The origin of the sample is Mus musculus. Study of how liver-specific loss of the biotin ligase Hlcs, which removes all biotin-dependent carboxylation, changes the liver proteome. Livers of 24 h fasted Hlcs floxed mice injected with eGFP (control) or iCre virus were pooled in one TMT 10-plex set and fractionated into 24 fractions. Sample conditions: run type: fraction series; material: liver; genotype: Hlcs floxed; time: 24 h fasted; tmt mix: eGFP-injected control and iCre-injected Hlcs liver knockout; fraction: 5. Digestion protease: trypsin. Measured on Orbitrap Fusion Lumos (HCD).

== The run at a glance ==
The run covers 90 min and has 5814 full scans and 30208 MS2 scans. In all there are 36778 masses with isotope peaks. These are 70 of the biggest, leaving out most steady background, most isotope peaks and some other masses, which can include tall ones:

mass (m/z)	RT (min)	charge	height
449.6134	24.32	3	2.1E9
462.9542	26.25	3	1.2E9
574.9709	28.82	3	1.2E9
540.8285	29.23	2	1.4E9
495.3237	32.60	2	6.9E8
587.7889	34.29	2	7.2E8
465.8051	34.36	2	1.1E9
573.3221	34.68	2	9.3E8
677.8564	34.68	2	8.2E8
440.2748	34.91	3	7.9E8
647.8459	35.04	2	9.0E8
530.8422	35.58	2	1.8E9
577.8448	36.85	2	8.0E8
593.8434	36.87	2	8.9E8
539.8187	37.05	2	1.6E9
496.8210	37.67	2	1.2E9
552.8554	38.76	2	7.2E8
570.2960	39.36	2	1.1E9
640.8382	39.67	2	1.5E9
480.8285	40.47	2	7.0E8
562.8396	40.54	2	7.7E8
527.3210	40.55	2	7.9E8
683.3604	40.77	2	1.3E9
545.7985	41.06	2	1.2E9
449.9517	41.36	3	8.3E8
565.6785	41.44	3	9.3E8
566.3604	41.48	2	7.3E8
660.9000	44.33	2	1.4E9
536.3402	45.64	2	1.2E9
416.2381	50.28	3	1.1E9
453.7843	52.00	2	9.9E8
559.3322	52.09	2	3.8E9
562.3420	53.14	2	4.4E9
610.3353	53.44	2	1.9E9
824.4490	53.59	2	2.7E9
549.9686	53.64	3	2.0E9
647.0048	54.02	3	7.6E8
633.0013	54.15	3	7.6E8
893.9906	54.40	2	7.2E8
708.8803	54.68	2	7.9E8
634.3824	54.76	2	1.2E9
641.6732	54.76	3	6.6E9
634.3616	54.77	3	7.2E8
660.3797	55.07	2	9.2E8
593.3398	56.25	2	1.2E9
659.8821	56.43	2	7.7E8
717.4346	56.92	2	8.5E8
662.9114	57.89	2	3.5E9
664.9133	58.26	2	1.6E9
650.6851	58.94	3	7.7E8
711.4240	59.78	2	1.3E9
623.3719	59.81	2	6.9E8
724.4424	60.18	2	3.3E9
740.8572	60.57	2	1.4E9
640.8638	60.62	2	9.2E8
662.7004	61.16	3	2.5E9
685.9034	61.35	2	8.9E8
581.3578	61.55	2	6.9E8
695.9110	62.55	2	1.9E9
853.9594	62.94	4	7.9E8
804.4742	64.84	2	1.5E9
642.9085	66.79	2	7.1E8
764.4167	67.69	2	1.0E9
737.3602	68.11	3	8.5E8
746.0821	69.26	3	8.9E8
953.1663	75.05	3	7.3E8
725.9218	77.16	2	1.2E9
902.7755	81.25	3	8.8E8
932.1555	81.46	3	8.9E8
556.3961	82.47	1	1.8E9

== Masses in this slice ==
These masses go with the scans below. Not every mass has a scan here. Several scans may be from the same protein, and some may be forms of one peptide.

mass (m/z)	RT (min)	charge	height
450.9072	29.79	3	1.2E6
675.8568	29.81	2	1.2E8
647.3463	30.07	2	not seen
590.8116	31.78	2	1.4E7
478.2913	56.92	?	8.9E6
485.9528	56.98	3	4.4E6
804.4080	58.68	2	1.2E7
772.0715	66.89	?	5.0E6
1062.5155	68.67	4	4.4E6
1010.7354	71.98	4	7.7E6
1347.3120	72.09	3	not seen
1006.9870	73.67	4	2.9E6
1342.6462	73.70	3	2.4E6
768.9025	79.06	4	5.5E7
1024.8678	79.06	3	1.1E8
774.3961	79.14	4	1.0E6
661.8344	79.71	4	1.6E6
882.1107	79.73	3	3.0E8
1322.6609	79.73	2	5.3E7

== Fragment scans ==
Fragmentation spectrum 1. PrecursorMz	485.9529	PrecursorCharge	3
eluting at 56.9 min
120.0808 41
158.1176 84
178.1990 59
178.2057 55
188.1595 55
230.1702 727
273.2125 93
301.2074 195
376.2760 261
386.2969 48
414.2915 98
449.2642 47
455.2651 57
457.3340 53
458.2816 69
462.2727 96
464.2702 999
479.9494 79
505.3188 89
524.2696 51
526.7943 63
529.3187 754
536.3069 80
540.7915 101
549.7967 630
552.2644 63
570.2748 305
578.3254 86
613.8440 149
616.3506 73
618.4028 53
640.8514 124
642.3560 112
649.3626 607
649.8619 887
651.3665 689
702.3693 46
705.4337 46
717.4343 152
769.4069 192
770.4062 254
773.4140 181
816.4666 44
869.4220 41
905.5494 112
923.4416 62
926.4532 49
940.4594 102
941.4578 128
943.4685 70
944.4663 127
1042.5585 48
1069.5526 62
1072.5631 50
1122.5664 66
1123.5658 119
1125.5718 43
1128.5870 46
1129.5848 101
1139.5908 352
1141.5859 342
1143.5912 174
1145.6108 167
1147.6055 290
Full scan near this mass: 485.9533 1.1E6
Fragment annotation: -
Putative IDs: unknown

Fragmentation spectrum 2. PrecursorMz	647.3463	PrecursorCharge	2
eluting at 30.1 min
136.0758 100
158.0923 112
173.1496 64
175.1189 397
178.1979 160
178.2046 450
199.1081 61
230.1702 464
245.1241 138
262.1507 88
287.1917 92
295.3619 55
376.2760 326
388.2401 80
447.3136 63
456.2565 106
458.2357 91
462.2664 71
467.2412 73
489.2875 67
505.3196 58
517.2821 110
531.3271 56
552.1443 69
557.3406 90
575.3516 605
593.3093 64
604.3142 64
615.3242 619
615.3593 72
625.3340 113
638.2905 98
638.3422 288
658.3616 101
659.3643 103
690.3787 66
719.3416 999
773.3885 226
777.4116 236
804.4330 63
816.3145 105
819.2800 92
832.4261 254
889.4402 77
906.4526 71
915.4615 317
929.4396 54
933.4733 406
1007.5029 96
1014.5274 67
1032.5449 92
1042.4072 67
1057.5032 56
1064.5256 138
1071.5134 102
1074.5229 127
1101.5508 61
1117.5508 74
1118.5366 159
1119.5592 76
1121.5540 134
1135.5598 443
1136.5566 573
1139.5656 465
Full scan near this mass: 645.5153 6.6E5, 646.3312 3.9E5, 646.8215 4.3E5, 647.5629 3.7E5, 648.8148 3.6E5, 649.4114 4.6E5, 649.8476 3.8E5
Fragment annotation: b5 = 719.34; y5 = 575.35; whole tag = 230.17; b7 = 933.47; y1 = 175.12; b7-H2O = 915.46; precursor-H2O++ = 638.34; b6 = 832.43; y7 = 777.41; y2-NH3 = 245.12; y1-NH3 = 158.09; b3 = 517.28; y9 = 1007.50; b8 = 1032.54; b1 = 287.19; y5-H2O = 557.34; y2 = 262.15; b2 = 388.24; y4 = 462.27; y8 = 906.45; b8-H2O = 1014.53; a3 = 489.29; y6 = 690.38; b4 = 604.31; a6 = 804.43
Putative IDs:
1. (tmt)-GTESDLTVSR (confidence 0.99)

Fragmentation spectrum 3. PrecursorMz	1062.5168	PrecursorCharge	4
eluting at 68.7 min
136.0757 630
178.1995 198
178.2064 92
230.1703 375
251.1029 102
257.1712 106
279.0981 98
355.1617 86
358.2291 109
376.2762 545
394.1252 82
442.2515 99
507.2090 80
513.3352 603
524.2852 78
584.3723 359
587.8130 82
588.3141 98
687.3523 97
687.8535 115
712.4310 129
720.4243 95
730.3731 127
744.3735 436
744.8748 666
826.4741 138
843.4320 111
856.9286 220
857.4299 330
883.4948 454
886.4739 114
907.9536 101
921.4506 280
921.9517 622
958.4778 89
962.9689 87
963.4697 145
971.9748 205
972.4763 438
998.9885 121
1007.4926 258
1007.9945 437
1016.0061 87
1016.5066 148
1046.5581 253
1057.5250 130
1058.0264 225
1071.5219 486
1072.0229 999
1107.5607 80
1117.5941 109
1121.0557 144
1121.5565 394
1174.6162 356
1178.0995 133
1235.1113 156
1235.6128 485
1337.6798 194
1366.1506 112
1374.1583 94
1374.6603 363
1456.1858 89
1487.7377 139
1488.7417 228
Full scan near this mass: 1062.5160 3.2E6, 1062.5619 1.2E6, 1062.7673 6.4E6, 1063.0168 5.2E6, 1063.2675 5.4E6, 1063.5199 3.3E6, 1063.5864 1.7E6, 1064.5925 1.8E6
Fragment annotation: b16++ iso1 = 1072.02; b10++ iso1 = 744.87; imm Y = 136.08; y2 = 513.34; y1 = 376.28; b16++ = 1071.52; y6 = 883.49; b14++ iso1 = 972.48; b15++ iso1 = 1007.99; b10++ = 744.37; whole tag = 230.17; y3 = 584.37; y9 = 1174.62; b12++ iso1 = 857.43; b13++ = 921.45; b15++ = 1007.49; y7 = 1046.56; b10 iso1 = 1488.74; b12++ = 856.93; b14++ = 971.97; y10 = 1337.68; b19++ = 1235.11; b14-NH3++ = 963.47; b17++ = 1121.06; b10 = 1487.74; y5 = 826.47; y4 = 712.43; b4 = 730.37; b15-NH3++ = 998.99; b9++ iso1 = 687.85; b5 = 886.47; y8 = 1117.59; b1 = 358.23; y2++ = 257.17; int DY-CO = 251.10; y6++ = 442.25; y9++ iso1 = 588.31; int DY = 279.10; b9++ = 687.35; b21++ = 1374.16; b14-H2O++ = 962.97; int PQE = 355.16; int DYD = 394.13; y9++ = 587.81; int LDYD = 507.21
Putative IDs:
1. (tmt)-QGWERPGWFNPQETAQVLDYDYYGAYGNQAHK(tmt) (confidence 0.99)

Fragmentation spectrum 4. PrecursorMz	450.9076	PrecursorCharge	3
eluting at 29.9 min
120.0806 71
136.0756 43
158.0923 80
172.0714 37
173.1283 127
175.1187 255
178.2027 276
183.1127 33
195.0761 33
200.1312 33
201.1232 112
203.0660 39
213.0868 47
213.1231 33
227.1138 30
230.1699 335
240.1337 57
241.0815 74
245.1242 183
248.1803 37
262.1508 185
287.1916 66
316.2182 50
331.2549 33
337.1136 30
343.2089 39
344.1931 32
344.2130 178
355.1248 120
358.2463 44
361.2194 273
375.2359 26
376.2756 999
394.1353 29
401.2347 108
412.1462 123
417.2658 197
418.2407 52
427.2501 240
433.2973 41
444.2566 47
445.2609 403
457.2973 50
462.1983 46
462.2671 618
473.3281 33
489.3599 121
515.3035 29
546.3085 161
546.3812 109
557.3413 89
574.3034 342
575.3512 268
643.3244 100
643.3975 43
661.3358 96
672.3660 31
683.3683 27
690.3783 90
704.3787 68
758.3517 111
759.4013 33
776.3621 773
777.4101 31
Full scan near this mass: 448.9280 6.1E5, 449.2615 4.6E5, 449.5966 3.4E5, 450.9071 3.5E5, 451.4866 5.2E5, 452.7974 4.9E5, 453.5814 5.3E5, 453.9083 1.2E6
Compared with scan 2, this peptide measures about 57.02 Da heavier. The peaks in common include that scan's b1, y1, y2, y4, y5, y6 and y7. Moved by the same mass: scan 2's b2 to 445.26 (b3 here), b3 to 574.30 (b4 here), b4 to 661.34 (b5 here), b5 to 776.36 (b6 here).
Fragment annotation: b6 = 776.36; y4 = 462.27; b3 = 445.26; b4 = 574.30; whole tag = 230.17; y3 = 361.22; y5 = 575.35; y1 = 175.12; b3-H2O = 427.25; a3 = 417.27; y2 = 262.15; y2-NH3 = 245.12; b2 = 344.21; a4 = 546.31; int TV-CO = 173.13; int TV = 201.12; b6-H2O = 758.35; b5-H2O = 643.32; b5 = 661.34; y6 = 690.38; y5-H2O = 557.34; y1-NH3 = 158.09; b1 = 287.19; a2 = 316.22; y4-H2O = 444.26; int SD = 203.07; y3-H2O = 343.21; y7-H2O = 759.40; int TV-H2O = 183.11; y3-NH3 = 344.19; y6-H2O = 672.37; y7 = 777.41
Putative IDs:
1. (tmt)-GGTESDLTVSR (confidence 0.99)

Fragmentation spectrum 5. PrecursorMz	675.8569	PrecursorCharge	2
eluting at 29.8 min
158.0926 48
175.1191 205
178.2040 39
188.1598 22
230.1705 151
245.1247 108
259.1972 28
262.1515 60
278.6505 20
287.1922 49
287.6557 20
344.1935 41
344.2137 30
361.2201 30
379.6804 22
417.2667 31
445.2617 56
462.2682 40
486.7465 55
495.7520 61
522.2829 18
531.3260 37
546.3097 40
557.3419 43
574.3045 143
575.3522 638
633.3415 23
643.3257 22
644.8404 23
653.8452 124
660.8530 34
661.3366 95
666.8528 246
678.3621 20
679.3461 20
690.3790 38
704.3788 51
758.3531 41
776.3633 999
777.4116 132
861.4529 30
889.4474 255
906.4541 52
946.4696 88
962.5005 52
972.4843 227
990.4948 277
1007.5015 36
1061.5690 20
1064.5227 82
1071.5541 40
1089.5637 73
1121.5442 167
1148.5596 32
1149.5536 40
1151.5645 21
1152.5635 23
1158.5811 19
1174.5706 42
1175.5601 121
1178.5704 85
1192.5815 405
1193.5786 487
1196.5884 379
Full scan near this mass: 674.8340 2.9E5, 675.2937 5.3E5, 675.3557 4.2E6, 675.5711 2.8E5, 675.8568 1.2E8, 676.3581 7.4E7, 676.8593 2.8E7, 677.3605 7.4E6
The same neutral mass as scan 4, in a different charge state and at about the same time. Recurring here: scan 4's b6, y1, y2, y3, y4, y5, y6 and y7.
Fragment annotation: b6 = 776.36; y5 = 575.35; b8 = 990.49; b7 = 889.45; precursor-H2O++ = 666.85; b8-H2O = 972.48; y1 = 175.12; whole tag = 230.17; b4 = 574.30; y7 = 777.41; y2-NH3 = 245.12; b5 = 661.34; y10 = 1064.52; b9 = 1089.56; y2 = 262.15; b3 = 445.26; y8 = 906.45; a8 = 962.50; b1 = 287.19; y1-NH3 = 158.09; y5-H2O = 557.34; b6-H2O = 758.35; y3-NH3 = 344.19; b9-H2O = 1071.55; y4 = 462.27; a4 = 546.31; y6 = 690.38; y9 = 1007.50; a3 = 417.27; b2 = 344.21; y3 = 361.22; a7 = 861.45; a1 = 259.20; a5 = 633.34; b5-H2O = 643.33; a9 = 1061.57; b10-H2O = 1158.58
Putative IDs:
1. (tmt)-GGTESDLTVSR (confidence 0.99)

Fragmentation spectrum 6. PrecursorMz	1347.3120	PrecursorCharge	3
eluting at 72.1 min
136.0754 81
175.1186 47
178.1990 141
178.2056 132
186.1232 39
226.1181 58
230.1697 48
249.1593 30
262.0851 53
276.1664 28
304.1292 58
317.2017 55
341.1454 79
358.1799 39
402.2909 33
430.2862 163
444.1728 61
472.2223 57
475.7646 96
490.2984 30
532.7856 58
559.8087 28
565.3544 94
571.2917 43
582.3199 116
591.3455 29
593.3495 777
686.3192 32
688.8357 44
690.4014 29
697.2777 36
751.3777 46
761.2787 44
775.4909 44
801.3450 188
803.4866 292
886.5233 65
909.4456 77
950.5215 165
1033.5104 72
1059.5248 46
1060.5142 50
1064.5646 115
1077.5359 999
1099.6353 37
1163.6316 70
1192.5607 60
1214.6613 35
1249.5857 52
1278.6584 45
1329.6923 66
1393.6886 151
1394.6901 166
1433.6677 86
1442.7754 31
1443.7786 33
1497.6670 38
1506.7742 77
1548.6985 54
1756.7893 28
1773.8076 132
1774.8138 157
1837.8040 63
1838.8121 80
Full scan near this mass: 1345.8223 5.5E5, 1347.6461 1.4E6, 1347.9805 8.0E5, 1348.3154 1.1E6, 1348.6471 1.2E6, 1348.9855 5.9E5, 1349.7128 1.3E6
Fragment annotation: y10 = 1077.54; b3 = 593.35; b5 = 803.49; b10 iso1 = 1394.69; b6 = 950.52; b2 = 430.29; y17-CH4SO iso1 = 1774.81; b10 = 1393.69; y17-CH4SO = 1773.81; b7 = 1064.56; a3 = 565.35; y14-CH4SO = 1433.67; imm Y = 136.08; y17 iso1 = 1838.81; int PQD = 341.15; y8 = 909.45; b11 = 1506.77; b8 = 1163.63; b10-CH4SO = 1329.69; b6-CH4SO = 886.52; y17 = 1837.80; int NVDD = 444.17; y11 = 1192.56; int PQ = 226.12; int PLM(ox)N = 472.22; b1 = 317.20; y15-CH4SO = 1548.70; int M(ox)N = 262.09; y10-NH3 = 1060.51; whole tag = 230.17; y1 = 175.12; y10-H2O = 1059.52; y6 = 751.38; b9 = 1278.66; a5 = 775.49; int PLM(ox)NV = 571.29; y3-H2O++ = 186.12; int PLM(ox) = 358.18; y14 = 1497.67; b8-CH4SO = 1099.64; b9-CH4SO = 1214.66; a2 = 402.29; b11-CH4SO iso1 = 1443.78; int PLM(ox)NVD = 686.32; b11-CH4SO = 1442.78; y4 = 490.30; y5 = 591.35; b4 = 690.40; y2 = 276.17
Putative IDs:
1. (tmt)-SLYPLM(ox)NVDDLYGTLYVPQDGTM(ox)DPAGTC(cam)TTLTR (confidence 0.99)

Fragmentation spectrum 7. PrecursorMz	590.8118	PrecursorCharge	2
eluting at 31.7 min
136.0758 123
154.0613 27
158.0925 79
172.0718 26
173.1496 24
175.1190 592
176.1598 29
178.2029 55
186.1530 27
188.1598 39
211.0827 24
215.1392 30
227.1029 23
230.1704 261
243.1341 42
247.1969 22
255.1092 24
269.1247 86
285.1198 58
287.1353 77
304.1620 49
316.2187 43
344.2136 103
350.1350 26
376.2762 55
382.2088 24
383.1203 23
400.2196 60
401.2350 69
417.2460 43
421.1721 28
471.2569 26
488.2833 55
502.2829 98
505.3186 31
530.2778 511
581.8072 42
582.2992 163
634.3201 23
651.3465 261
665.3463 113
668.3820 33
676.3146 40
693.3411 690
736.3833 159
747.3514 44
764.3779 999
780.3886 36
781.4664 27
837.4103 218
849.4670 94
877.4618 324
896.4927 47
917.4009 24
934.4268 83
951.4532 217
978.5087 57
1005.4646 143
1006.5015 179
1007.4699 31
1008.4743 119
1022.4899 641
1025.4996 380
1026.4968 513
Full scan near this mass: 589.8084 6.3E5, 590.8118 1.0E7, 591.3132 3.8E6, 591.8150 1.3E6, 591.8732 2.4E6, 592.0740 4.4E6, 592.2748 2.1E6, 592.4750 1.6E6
Fragment annotation: b5 = 764.38; b4 = 693.34; y1 = 175.12; b3 = 530.28; b6 = 877.46; whole tag = 230.17; y5 = 651.35; y7 = 837.41; b7 = 1006.50; precursor-NH3++ = 582.30; a5 = 736.38; imm Y = 136.08; a4 = 665.35; b1 = 344.21; a3 = 502.28; a6 = 849.47; y1-NH3 = 158.09; y2-NH3 = 287.14; b2 = 401.24; y3-NH3 = 400.22; a7 = 978.51; y4 = 488.28; y2 = 304.16; b5-NH3 = 747.35; a1 = 316.22; y3 = 417.25; precursor-H2O++ = 581.81; int LE = 243.13; b4-NH3 = 676.31; y6 = 780.39; int LE-CO = 215.14; int GEYA = 421.17; int GEY = 350.14; y4-NH3 = 471.26; y5-NH3 = 634.32
Putative IDs:
1. (tmt)-NGEYALER (confidence 0.99)

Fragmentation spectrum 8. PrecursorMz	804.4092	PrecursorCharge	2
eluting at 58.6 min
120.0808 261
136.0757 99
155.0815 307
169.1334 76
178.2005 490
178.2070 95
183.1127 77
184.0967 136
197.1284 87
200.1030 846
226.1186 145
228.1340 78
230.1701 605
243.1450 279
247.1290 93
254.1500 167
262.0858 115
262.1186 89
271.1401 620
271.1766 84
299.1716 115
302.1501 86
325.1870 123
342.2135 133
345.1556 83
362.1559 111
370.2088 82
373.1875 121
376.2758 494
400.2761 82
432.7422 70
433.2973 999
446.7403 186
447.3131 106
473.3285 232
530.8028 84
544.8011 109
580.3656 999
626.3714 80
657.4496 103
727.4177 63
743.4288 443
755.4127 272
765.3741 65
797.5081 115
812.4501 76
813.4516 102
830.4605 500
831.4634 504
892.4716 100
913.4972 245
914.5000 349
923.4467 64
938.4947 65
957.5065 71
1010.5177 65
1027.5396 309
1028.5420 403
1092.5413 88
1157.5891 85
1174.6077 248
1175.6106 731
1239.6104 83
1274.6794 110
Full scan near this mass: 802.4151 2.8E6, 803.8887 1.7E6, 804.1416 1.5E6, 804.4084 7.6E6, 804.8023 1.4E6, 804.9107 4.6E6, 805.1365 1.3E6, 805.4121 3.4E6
Fragment annotation: y3 = 580.37; y2 = 433.30; b3 = 200.10; b4 = 271.14; whole tag = 230.17; y5 iso1 = 831.46; y5 = 830.46; y1 = 376.28; y4 = 743.43; y7-CH4SO = 1027.54; a4 = 243.15; imm F = 120.08; y8-CH4SO = 1174.61; y6-CH4SO = 913.50; a5 = 342.21; imm Y = 136.08; b5 = 370.21; y5-H2O = 812.45
Putative IDs:
1. GAAAVFNM(ox)SYFGK(tmt) (confidence 0.99)

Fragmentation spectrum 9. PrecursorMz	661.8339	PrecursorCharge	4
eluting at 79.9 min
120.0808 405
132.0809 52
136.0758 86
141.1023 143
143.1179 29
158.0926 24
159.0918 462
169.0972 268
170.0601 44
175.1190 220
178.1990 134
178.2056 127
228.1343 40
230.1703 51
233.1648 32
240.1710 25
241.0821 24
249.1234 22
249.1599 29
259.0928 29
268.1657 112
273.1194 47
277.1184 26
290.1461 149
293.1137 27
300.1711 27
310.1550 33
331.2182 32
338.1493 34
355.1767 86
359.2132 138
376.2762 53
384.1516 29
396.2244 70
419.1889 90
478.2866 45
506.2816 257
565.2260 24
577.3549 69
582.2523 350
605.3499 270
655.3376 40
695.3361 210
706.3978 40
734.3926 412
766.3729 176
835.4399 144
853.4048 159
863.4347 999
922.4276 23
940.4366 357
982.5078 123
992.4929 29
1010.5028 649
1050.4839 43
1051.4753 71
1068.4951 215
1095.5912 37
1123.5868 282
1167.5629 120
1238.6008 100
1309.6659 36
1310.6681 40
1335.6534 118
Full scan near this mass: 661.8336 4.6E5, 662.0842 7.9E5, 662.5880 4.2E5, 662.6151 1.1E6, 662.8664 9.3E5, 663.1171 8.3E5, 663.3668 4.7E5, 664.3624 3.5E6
Fragment annotation: b5 = 863.43; b6 = 1010.50; imm W = 159.09; b4 = 734.39; imm F = 120.08; y8 = 940.44; y4 = 582.25; b7 = 1123.59; b3 = 605.35; int PA = 169.10; b2 = 506.28; y1 = 175.12; y9 = 1068.50; y5 = 695.34; y6 = 766.37; y7 = 853.40; y2 = 290.15; a5 = 835.44; int PA-CO = 141.10; b1 = 359.21; a6 = 982.51; y10 = 1167.56; y12 = 1335.65; int PAV = 268.17; y11 = 1238.60; y3 = 419.19; int WPA = 355.18; imm Y = 136.08; y9-NH3 = 1051.48; int PAVQ = 396.22; a3 = 577.35; whole tag = 230.17; y2-NH3 = 273.12; a2 = 478.29; y9-H2O = 1050.48; a4 = 706.40; int VQ = 228.13; b8 iso1 = 1310.67; a7 = 1095.59; b8 = 1309.67; a1 = 331.22; int EE = 259.09; b6-H2O = 992.49; int IW = 300.17; int YE = 293.11; int EF = 277.12; y1-NH3 = 158.09; int EE-H2O = 241.08; y4-NH3 = 565.23; y8-H2O = 922.43; int EF-CO = 249.12
Putative IDs:
1. (tmt)-EFVEEFIWPAVQSSALYEDR (confidence 0.99)

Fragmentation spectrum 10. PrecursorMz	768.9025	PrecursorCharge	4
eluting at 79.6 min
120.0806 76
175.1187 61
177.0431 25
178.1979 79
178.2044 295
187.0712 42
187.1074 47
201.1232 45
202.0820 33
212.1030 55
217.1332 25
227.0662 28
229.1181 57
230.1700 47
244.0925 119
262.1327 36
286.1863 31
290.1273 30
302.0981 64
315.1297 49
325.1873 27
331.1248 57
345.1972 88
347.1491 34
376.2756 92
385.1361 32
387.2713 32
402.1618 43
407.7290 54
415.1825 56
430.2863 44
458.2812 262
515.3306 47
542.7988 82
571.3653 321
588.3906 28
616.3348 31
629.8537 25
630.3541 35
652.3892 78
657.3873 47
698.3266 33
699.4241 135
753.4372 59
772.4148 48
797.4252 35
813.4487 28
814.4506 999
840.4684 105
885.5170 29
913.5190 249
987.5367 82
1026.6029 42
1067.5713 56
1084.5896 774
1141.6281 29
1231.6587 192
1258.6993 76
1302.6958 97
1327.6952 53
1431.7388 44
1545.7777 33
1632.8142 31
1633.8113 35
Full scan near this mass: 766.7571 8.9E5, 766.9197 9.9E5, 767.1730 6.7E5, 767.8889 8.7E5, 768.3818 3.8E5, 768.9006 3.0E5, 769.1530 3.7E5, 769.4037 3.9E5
Fragment annotation: b5 = 814.45; y9 = 1084.59; b3 = 571.37; b2 = 458.28; b6 = 913.52; y10 = 1231.66; b4 = 699.42; int QD = 244.09; y7 = 840.47; y11 = 1302.70; b1 = 345.20; y9++ = 542.80; y8 = 987.54; y5 = 652.39; imm F = 120.08; int DAD = 302.10; y1 = 175.12; y6 = 753.44; int LD = 229.12; int SNE = 331.12; int LDAD = 415.18; y9-NH3 = 1067.57; b10 = 1327.70; int NEA = 315.13; whole tag = 230.17; y4 = 515.33; int LS = 201.12; y12 = 1431.74; a2 = 430.29; int SNEA = 402.16; b7 = 1026.60; int DA = 187.07; b5-NH3 = 797.43; y14 iso1 = 1633.81; int PFSTHQ = 698.33; int SN = 202.08; y13 = 1545.78; y3 = 387.27; y14 = 1632.81; y10++ = 616.33; b8 = 1141.63
Putative IDs:
1. (tmt)-DILQDVLDADLSNEAFPFSTHQLVR (confidence 0.99)

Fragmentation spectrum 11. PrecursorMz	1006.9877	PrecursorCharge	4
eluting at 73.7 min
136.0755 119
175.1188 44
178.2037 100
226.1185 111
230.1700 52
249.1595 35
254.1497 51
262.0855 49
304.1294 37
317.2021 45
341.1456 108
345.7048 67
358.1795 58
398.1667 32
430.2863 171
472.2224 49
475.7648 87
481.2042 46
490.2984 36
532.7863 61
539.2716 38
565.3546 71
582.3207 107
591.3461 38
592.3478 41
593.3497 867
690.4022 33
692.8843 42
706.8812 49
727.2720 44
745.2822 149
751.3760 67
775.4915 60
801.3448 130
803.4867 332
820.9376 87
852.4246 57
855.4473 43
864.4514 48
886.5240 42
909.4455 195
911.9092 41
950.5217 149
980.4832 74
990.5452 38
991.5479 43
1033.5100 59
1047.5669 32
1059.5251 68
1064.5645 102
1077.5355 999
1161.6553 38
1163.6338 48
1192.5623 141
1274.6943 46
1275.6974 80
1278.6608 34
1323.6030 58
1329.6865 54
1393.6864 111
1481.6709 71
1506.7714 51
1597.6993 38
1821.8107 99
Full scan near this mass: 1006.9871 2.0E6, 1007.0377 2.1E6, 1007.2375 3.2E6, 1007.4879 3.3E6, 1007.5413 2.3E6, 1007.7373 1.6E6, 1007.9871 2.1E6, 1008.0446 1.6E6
Fragment annotation: y10 = 1077.54; b3 = 593.35; b5 = 803.49; y8 = 909.45; b2 = 430.29; b6 = 950.52; y11 = 1192.56; imm Y = 136.08; int PQ = 226.12; b10 = 1393.69; int PQD = 341.15; b7 = 1064.56; y17 = 1821.81; y9 = 980.48; y14 = 1481.67; a3 = 565.35; y10-H2O = 1059.53; y6 = 751.38; a5 = 775.49; int PLM(ox) = 358.18; y12 = 1323.60; y7 = 852.42; b10-CH4SO = 1329.69; whole tag = 230.17; b11 = 1506.77; int PLM(ox)N = 472.22; int M(ox)N = 262.09; b8 = 1163.63; b1 = 317.20; y1 = 175.12; b6-CH4SO = 886.52; y5 iso1 = 592.35; y10++ = 539.27; y5 = 591.35; y4 = 490.30; b9 = 1278.66; b4 = 690.40; int PQDG = 398.17
Putative IDs:
1. (tmt)-SLYPLM(ox)NVDDLYGTLYVPQDGTMDPAGTC(cam)TTLTR selected as M+1 (confidence 0.99)

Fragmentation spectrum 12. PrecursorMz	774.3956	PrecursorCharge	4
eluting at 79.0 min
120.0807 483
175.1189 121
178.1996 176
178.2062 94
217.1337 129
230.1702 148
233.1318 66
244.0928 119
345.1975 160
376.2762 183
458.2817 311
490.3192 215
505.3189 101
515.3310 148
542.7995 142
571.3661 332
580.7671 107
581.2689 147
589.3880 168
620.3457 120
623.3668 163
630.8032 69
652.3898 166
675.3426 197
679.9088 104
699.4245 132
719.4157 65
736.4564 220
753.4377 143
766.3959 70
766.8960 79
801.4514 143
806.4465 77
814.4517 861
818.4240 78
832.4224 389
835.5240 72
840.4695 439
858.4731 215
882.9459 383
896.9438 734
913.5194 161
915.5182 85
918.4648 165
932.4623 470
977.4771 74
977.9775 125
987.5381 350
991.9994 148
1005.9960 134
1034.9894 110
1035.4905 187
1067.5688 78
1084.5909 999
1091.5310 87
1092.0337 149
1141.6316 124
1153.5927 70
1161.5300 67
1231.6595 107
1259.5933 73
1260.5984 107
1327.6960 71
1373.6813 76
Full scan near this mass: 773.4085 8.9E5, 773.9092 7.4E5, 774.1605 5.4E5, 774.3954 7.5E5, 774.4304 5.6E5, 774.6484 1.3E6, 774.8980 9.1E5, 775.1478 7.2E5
Relative to scan 10, this peptide measures about 21.97 Da heavier. Recurring here: scan 10's y4, y5, y6, y7, y8, y9, y9++ and y10.
Fragment annotation: y9 = 1084.59; b5 = 814.45; imm F = 120.08; y7 = 840.47; y8 = 987.54; b3 = 571.37; b2 = 458.28; y18++ iso1 = 1035.49; y5 = 652.39; b6 = 913.52; b1 = 345.20; y19++ iso1 = 1092.03; whole tag = 230.17; y4 = 515.33; y6 = 753.44; y9++ = 542.80; b4 = 699.42; y17++ iso1 = 977.98; b8 = 1141.63; y1 = 175.12; int QD = 244.09; y18++ = 1034.99; y10 = 1231.66; y19++ = 1091.53; y9-NH3 = 1067.57; y17++ = 977.48
Putative IDs:
1. (tmt)-DILQDVLDADLSNEAFPFSTHQLVR with a sodium ion in place of a proton (+21.982 Da); the site is not settled (confidence 0.90)

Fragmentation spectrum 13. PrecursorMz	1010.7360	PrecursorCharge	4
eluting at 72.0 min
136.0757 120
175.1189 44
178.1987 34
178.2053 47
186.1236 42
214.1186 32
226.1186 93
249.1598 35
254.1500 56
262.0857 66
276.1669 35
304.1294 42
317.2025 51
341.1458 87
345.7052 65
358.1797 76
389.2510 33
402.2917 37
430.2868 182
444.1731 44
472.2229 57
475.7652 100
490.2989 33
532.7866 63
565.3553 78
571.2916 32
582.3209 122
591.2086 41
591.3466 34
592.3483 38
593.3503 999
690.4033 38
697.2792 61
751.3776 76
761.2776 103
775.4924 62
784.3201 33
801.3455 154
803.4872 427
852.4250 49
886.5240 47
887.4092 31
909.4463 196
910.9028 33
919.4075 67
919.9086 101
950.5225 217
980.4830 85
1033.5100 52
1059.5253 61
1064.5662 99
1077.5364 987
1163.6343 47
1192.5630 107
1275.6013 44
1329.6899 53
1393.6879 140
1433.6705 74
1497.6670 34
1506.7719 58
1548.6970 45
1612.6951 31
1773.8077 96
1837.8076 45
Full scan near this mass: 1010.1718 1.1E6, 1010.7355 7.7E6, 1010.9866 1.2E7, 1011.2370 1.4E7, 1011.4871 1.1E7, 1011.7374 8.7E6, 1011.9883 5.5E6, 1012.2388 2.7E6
Same neutral mass as scan 6, at another charge and at about the same time. Shared peaks include scan 6's y4, y5, y6, y8, y10, y11, y14 and y17.
Fragment annotation: b3 = 593.35; y10 = 1077.54; b5 = 803.49; b6 = 950.52; y8 = 909.45; b2 = 430.29; b10 = 1393.69; imm Y = 136.08; y11 = 1192.56; y17++ iso1 = 919.91; b7 = 1064.57; y17-CH4SO = 1773.81; int PQ = 226.12; int PQD = 341.15; y9 = 980.48; a3 = 565.36; int PLM(ox) = 358.18; y6 = 751.38; y14-CH4SO = 1433.67; y17++ = 919.41; int M(ox)N = 262.09; a5 = 775.49; y10-H2O = 1059.53; b11 = 1506.77; int PLM(ox)N = 472.22; b10-CH4SO = 1329.69; b1 = 317.20; y7 = 852.43; b6-CH4SO = 886.52; b8 = 1163.63; y17 = 1837.81; y15-CH4SO = 1548.70; y12-CH4SO = 1275.60; y1 = 175.12; int NVDD = 444.17; y3-H2O++ = 186.12; b4 = 690.40; a2 = 402.29; y2 = 276.17; y5 = 591.35; y14 = 1497.67; y4 = 490.30; y3 = 389.25; int PLM(ox)NV = 571.29; int NV = 214.12; y17-CH4SO++ = 887.41; y15 = 1612.70
Putative IDs:
1. (tmt)-SLYPLM(ox)NVDDLYGTLYVPQDGTM(ox)DPAGTC(cam)TTLTR (confidence 0.99)

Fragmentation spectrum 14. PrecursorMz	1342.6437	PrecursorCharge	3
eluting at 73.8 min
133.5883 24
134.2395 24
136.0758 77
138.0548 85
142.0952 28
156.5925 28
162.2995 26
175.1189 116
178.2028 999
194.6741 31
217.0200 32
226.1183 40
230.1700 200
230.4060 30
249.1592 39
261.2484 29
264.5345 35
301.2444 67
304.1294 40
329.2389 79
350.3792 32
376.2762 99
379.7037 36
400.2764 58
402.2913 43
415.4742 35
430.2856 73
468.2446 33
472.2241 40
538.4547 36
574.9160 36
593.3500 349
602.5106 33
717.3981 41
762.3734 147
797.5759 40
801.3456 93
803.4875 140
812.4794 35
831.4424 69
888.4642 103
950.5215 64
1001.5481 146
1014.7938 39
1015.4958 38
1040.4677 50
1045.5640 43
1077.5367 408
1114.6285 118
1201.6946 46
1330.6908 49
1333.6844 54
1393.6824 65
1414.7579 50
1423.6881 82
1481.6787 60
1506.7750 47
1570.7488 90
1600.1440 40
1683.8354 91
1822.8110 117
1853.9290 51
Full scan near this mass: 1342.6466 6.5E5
Fragment annotation: y10 = 1077.54; b3 = 593.35; whole tag = 230.17; b5 = 803.49; y17 = 1822.81; y1 = 175.12; imm Y = 136.08; b2 = 430.29; b10 = 1393.68; b6 = 950.52; y14 = 1481.68; b11 = 1506.78; a2 = 402.29; int PAG = 226.12; int PLM(ox)N = 472.22
Putative IDs:
1. (tmt)-SLYPLM(ox)NVDDLYGTLYVPQ(deam)DGTMDPAGTC(cam)TTLTR selected as M+1 (confidence 0.80)
2. (tmt)-SLYPLM(ox)NVDDLYGTLYVPQDGTMDPAGTC(cam)TTLTR selected as M+2 (confidence 0.10)
The extra dalton could be deamidation or an isotope peak.

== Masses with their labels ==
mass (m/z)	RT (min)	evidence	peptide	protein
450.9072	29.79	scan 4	(tmt)-GGTESDLTVSR	Sardh
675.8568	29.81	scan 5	(tmt)-GGTESDLTVSR	Sardh
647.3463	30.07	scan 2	(tmt)-GTESDLTVSR	Sardh
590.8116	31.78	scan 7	(tmt)-NGEYALER	Sardh
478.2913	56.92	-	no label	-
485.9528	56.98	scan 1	no label	-
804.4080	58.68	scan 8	GAAAVFNM(ox)SYFGK(tmt)	Sardh
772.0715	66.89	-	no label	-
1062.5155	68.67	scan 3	(tmt)-QGWERPGWFNPQETAQVLDYDYYGAYGNQAHK(tmt)	Sardh
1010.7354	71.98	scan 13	(tmt)-SLYPLM(ox)NVDDLYGTLYVPQDGTM(ox)DPAGTC(cam)TTLTR	Sardh
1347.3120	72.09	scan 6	(tmt)-SLYPLM(ox)NVDDLYGTLYVPQDGTM(ox)DPAGTC(cam)TTLTR	Sardh
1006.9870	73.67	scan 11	(tmt)-SLYPLM(ox)NVDDLYGTLYVPQDGTMDPAGTC(cam)TTLTR selected as M+1	Sardh
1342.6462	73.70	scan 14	(tmt)-SLYPLM(ox)NVDDLYGTLYVPQ(deam)DGTMDPAGTC(cam)TTLTR selected as M+1 (uncertain)	Sardh
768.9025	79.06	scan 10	(tmt)-DILQDVLDADLSNEAFPFSTHQLVR	Sardh
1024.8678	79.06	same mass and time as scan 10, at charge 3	(tmt)-DILQDVLDADLSNEAFPFSTHQLVR	Sardh
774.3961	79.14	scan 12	(tmt)-DILQDVLDADLSNEAFPFSTHQLVR plus a sodium ion in place of a proton (+21.982 Da), site not determined	Sardh
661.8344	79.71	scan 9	(tmt)-EFVEEFIWPAVQSSALYEDR	Ass1
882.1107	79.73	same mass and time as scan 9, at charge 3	(tmt)-EFVEEFIWPAVQSSALYEDR	Ass1
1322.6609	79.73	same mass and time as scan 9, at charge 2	(tmt)-EFVEEFIWPAVQSSALYEDR	Ass1

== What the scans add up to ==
- Scans 2, 3, 4, 5, 6, 7, 8, 10, 11, 12, 13 and 14: 7 peptides of Sarcosine dehydrogenase, mitochondrial (Sardh, Q99LB7). These scans cover residues 190-223, 504-535, 567-579, 616-626, 693-717 and 886-893 of its 919 residues.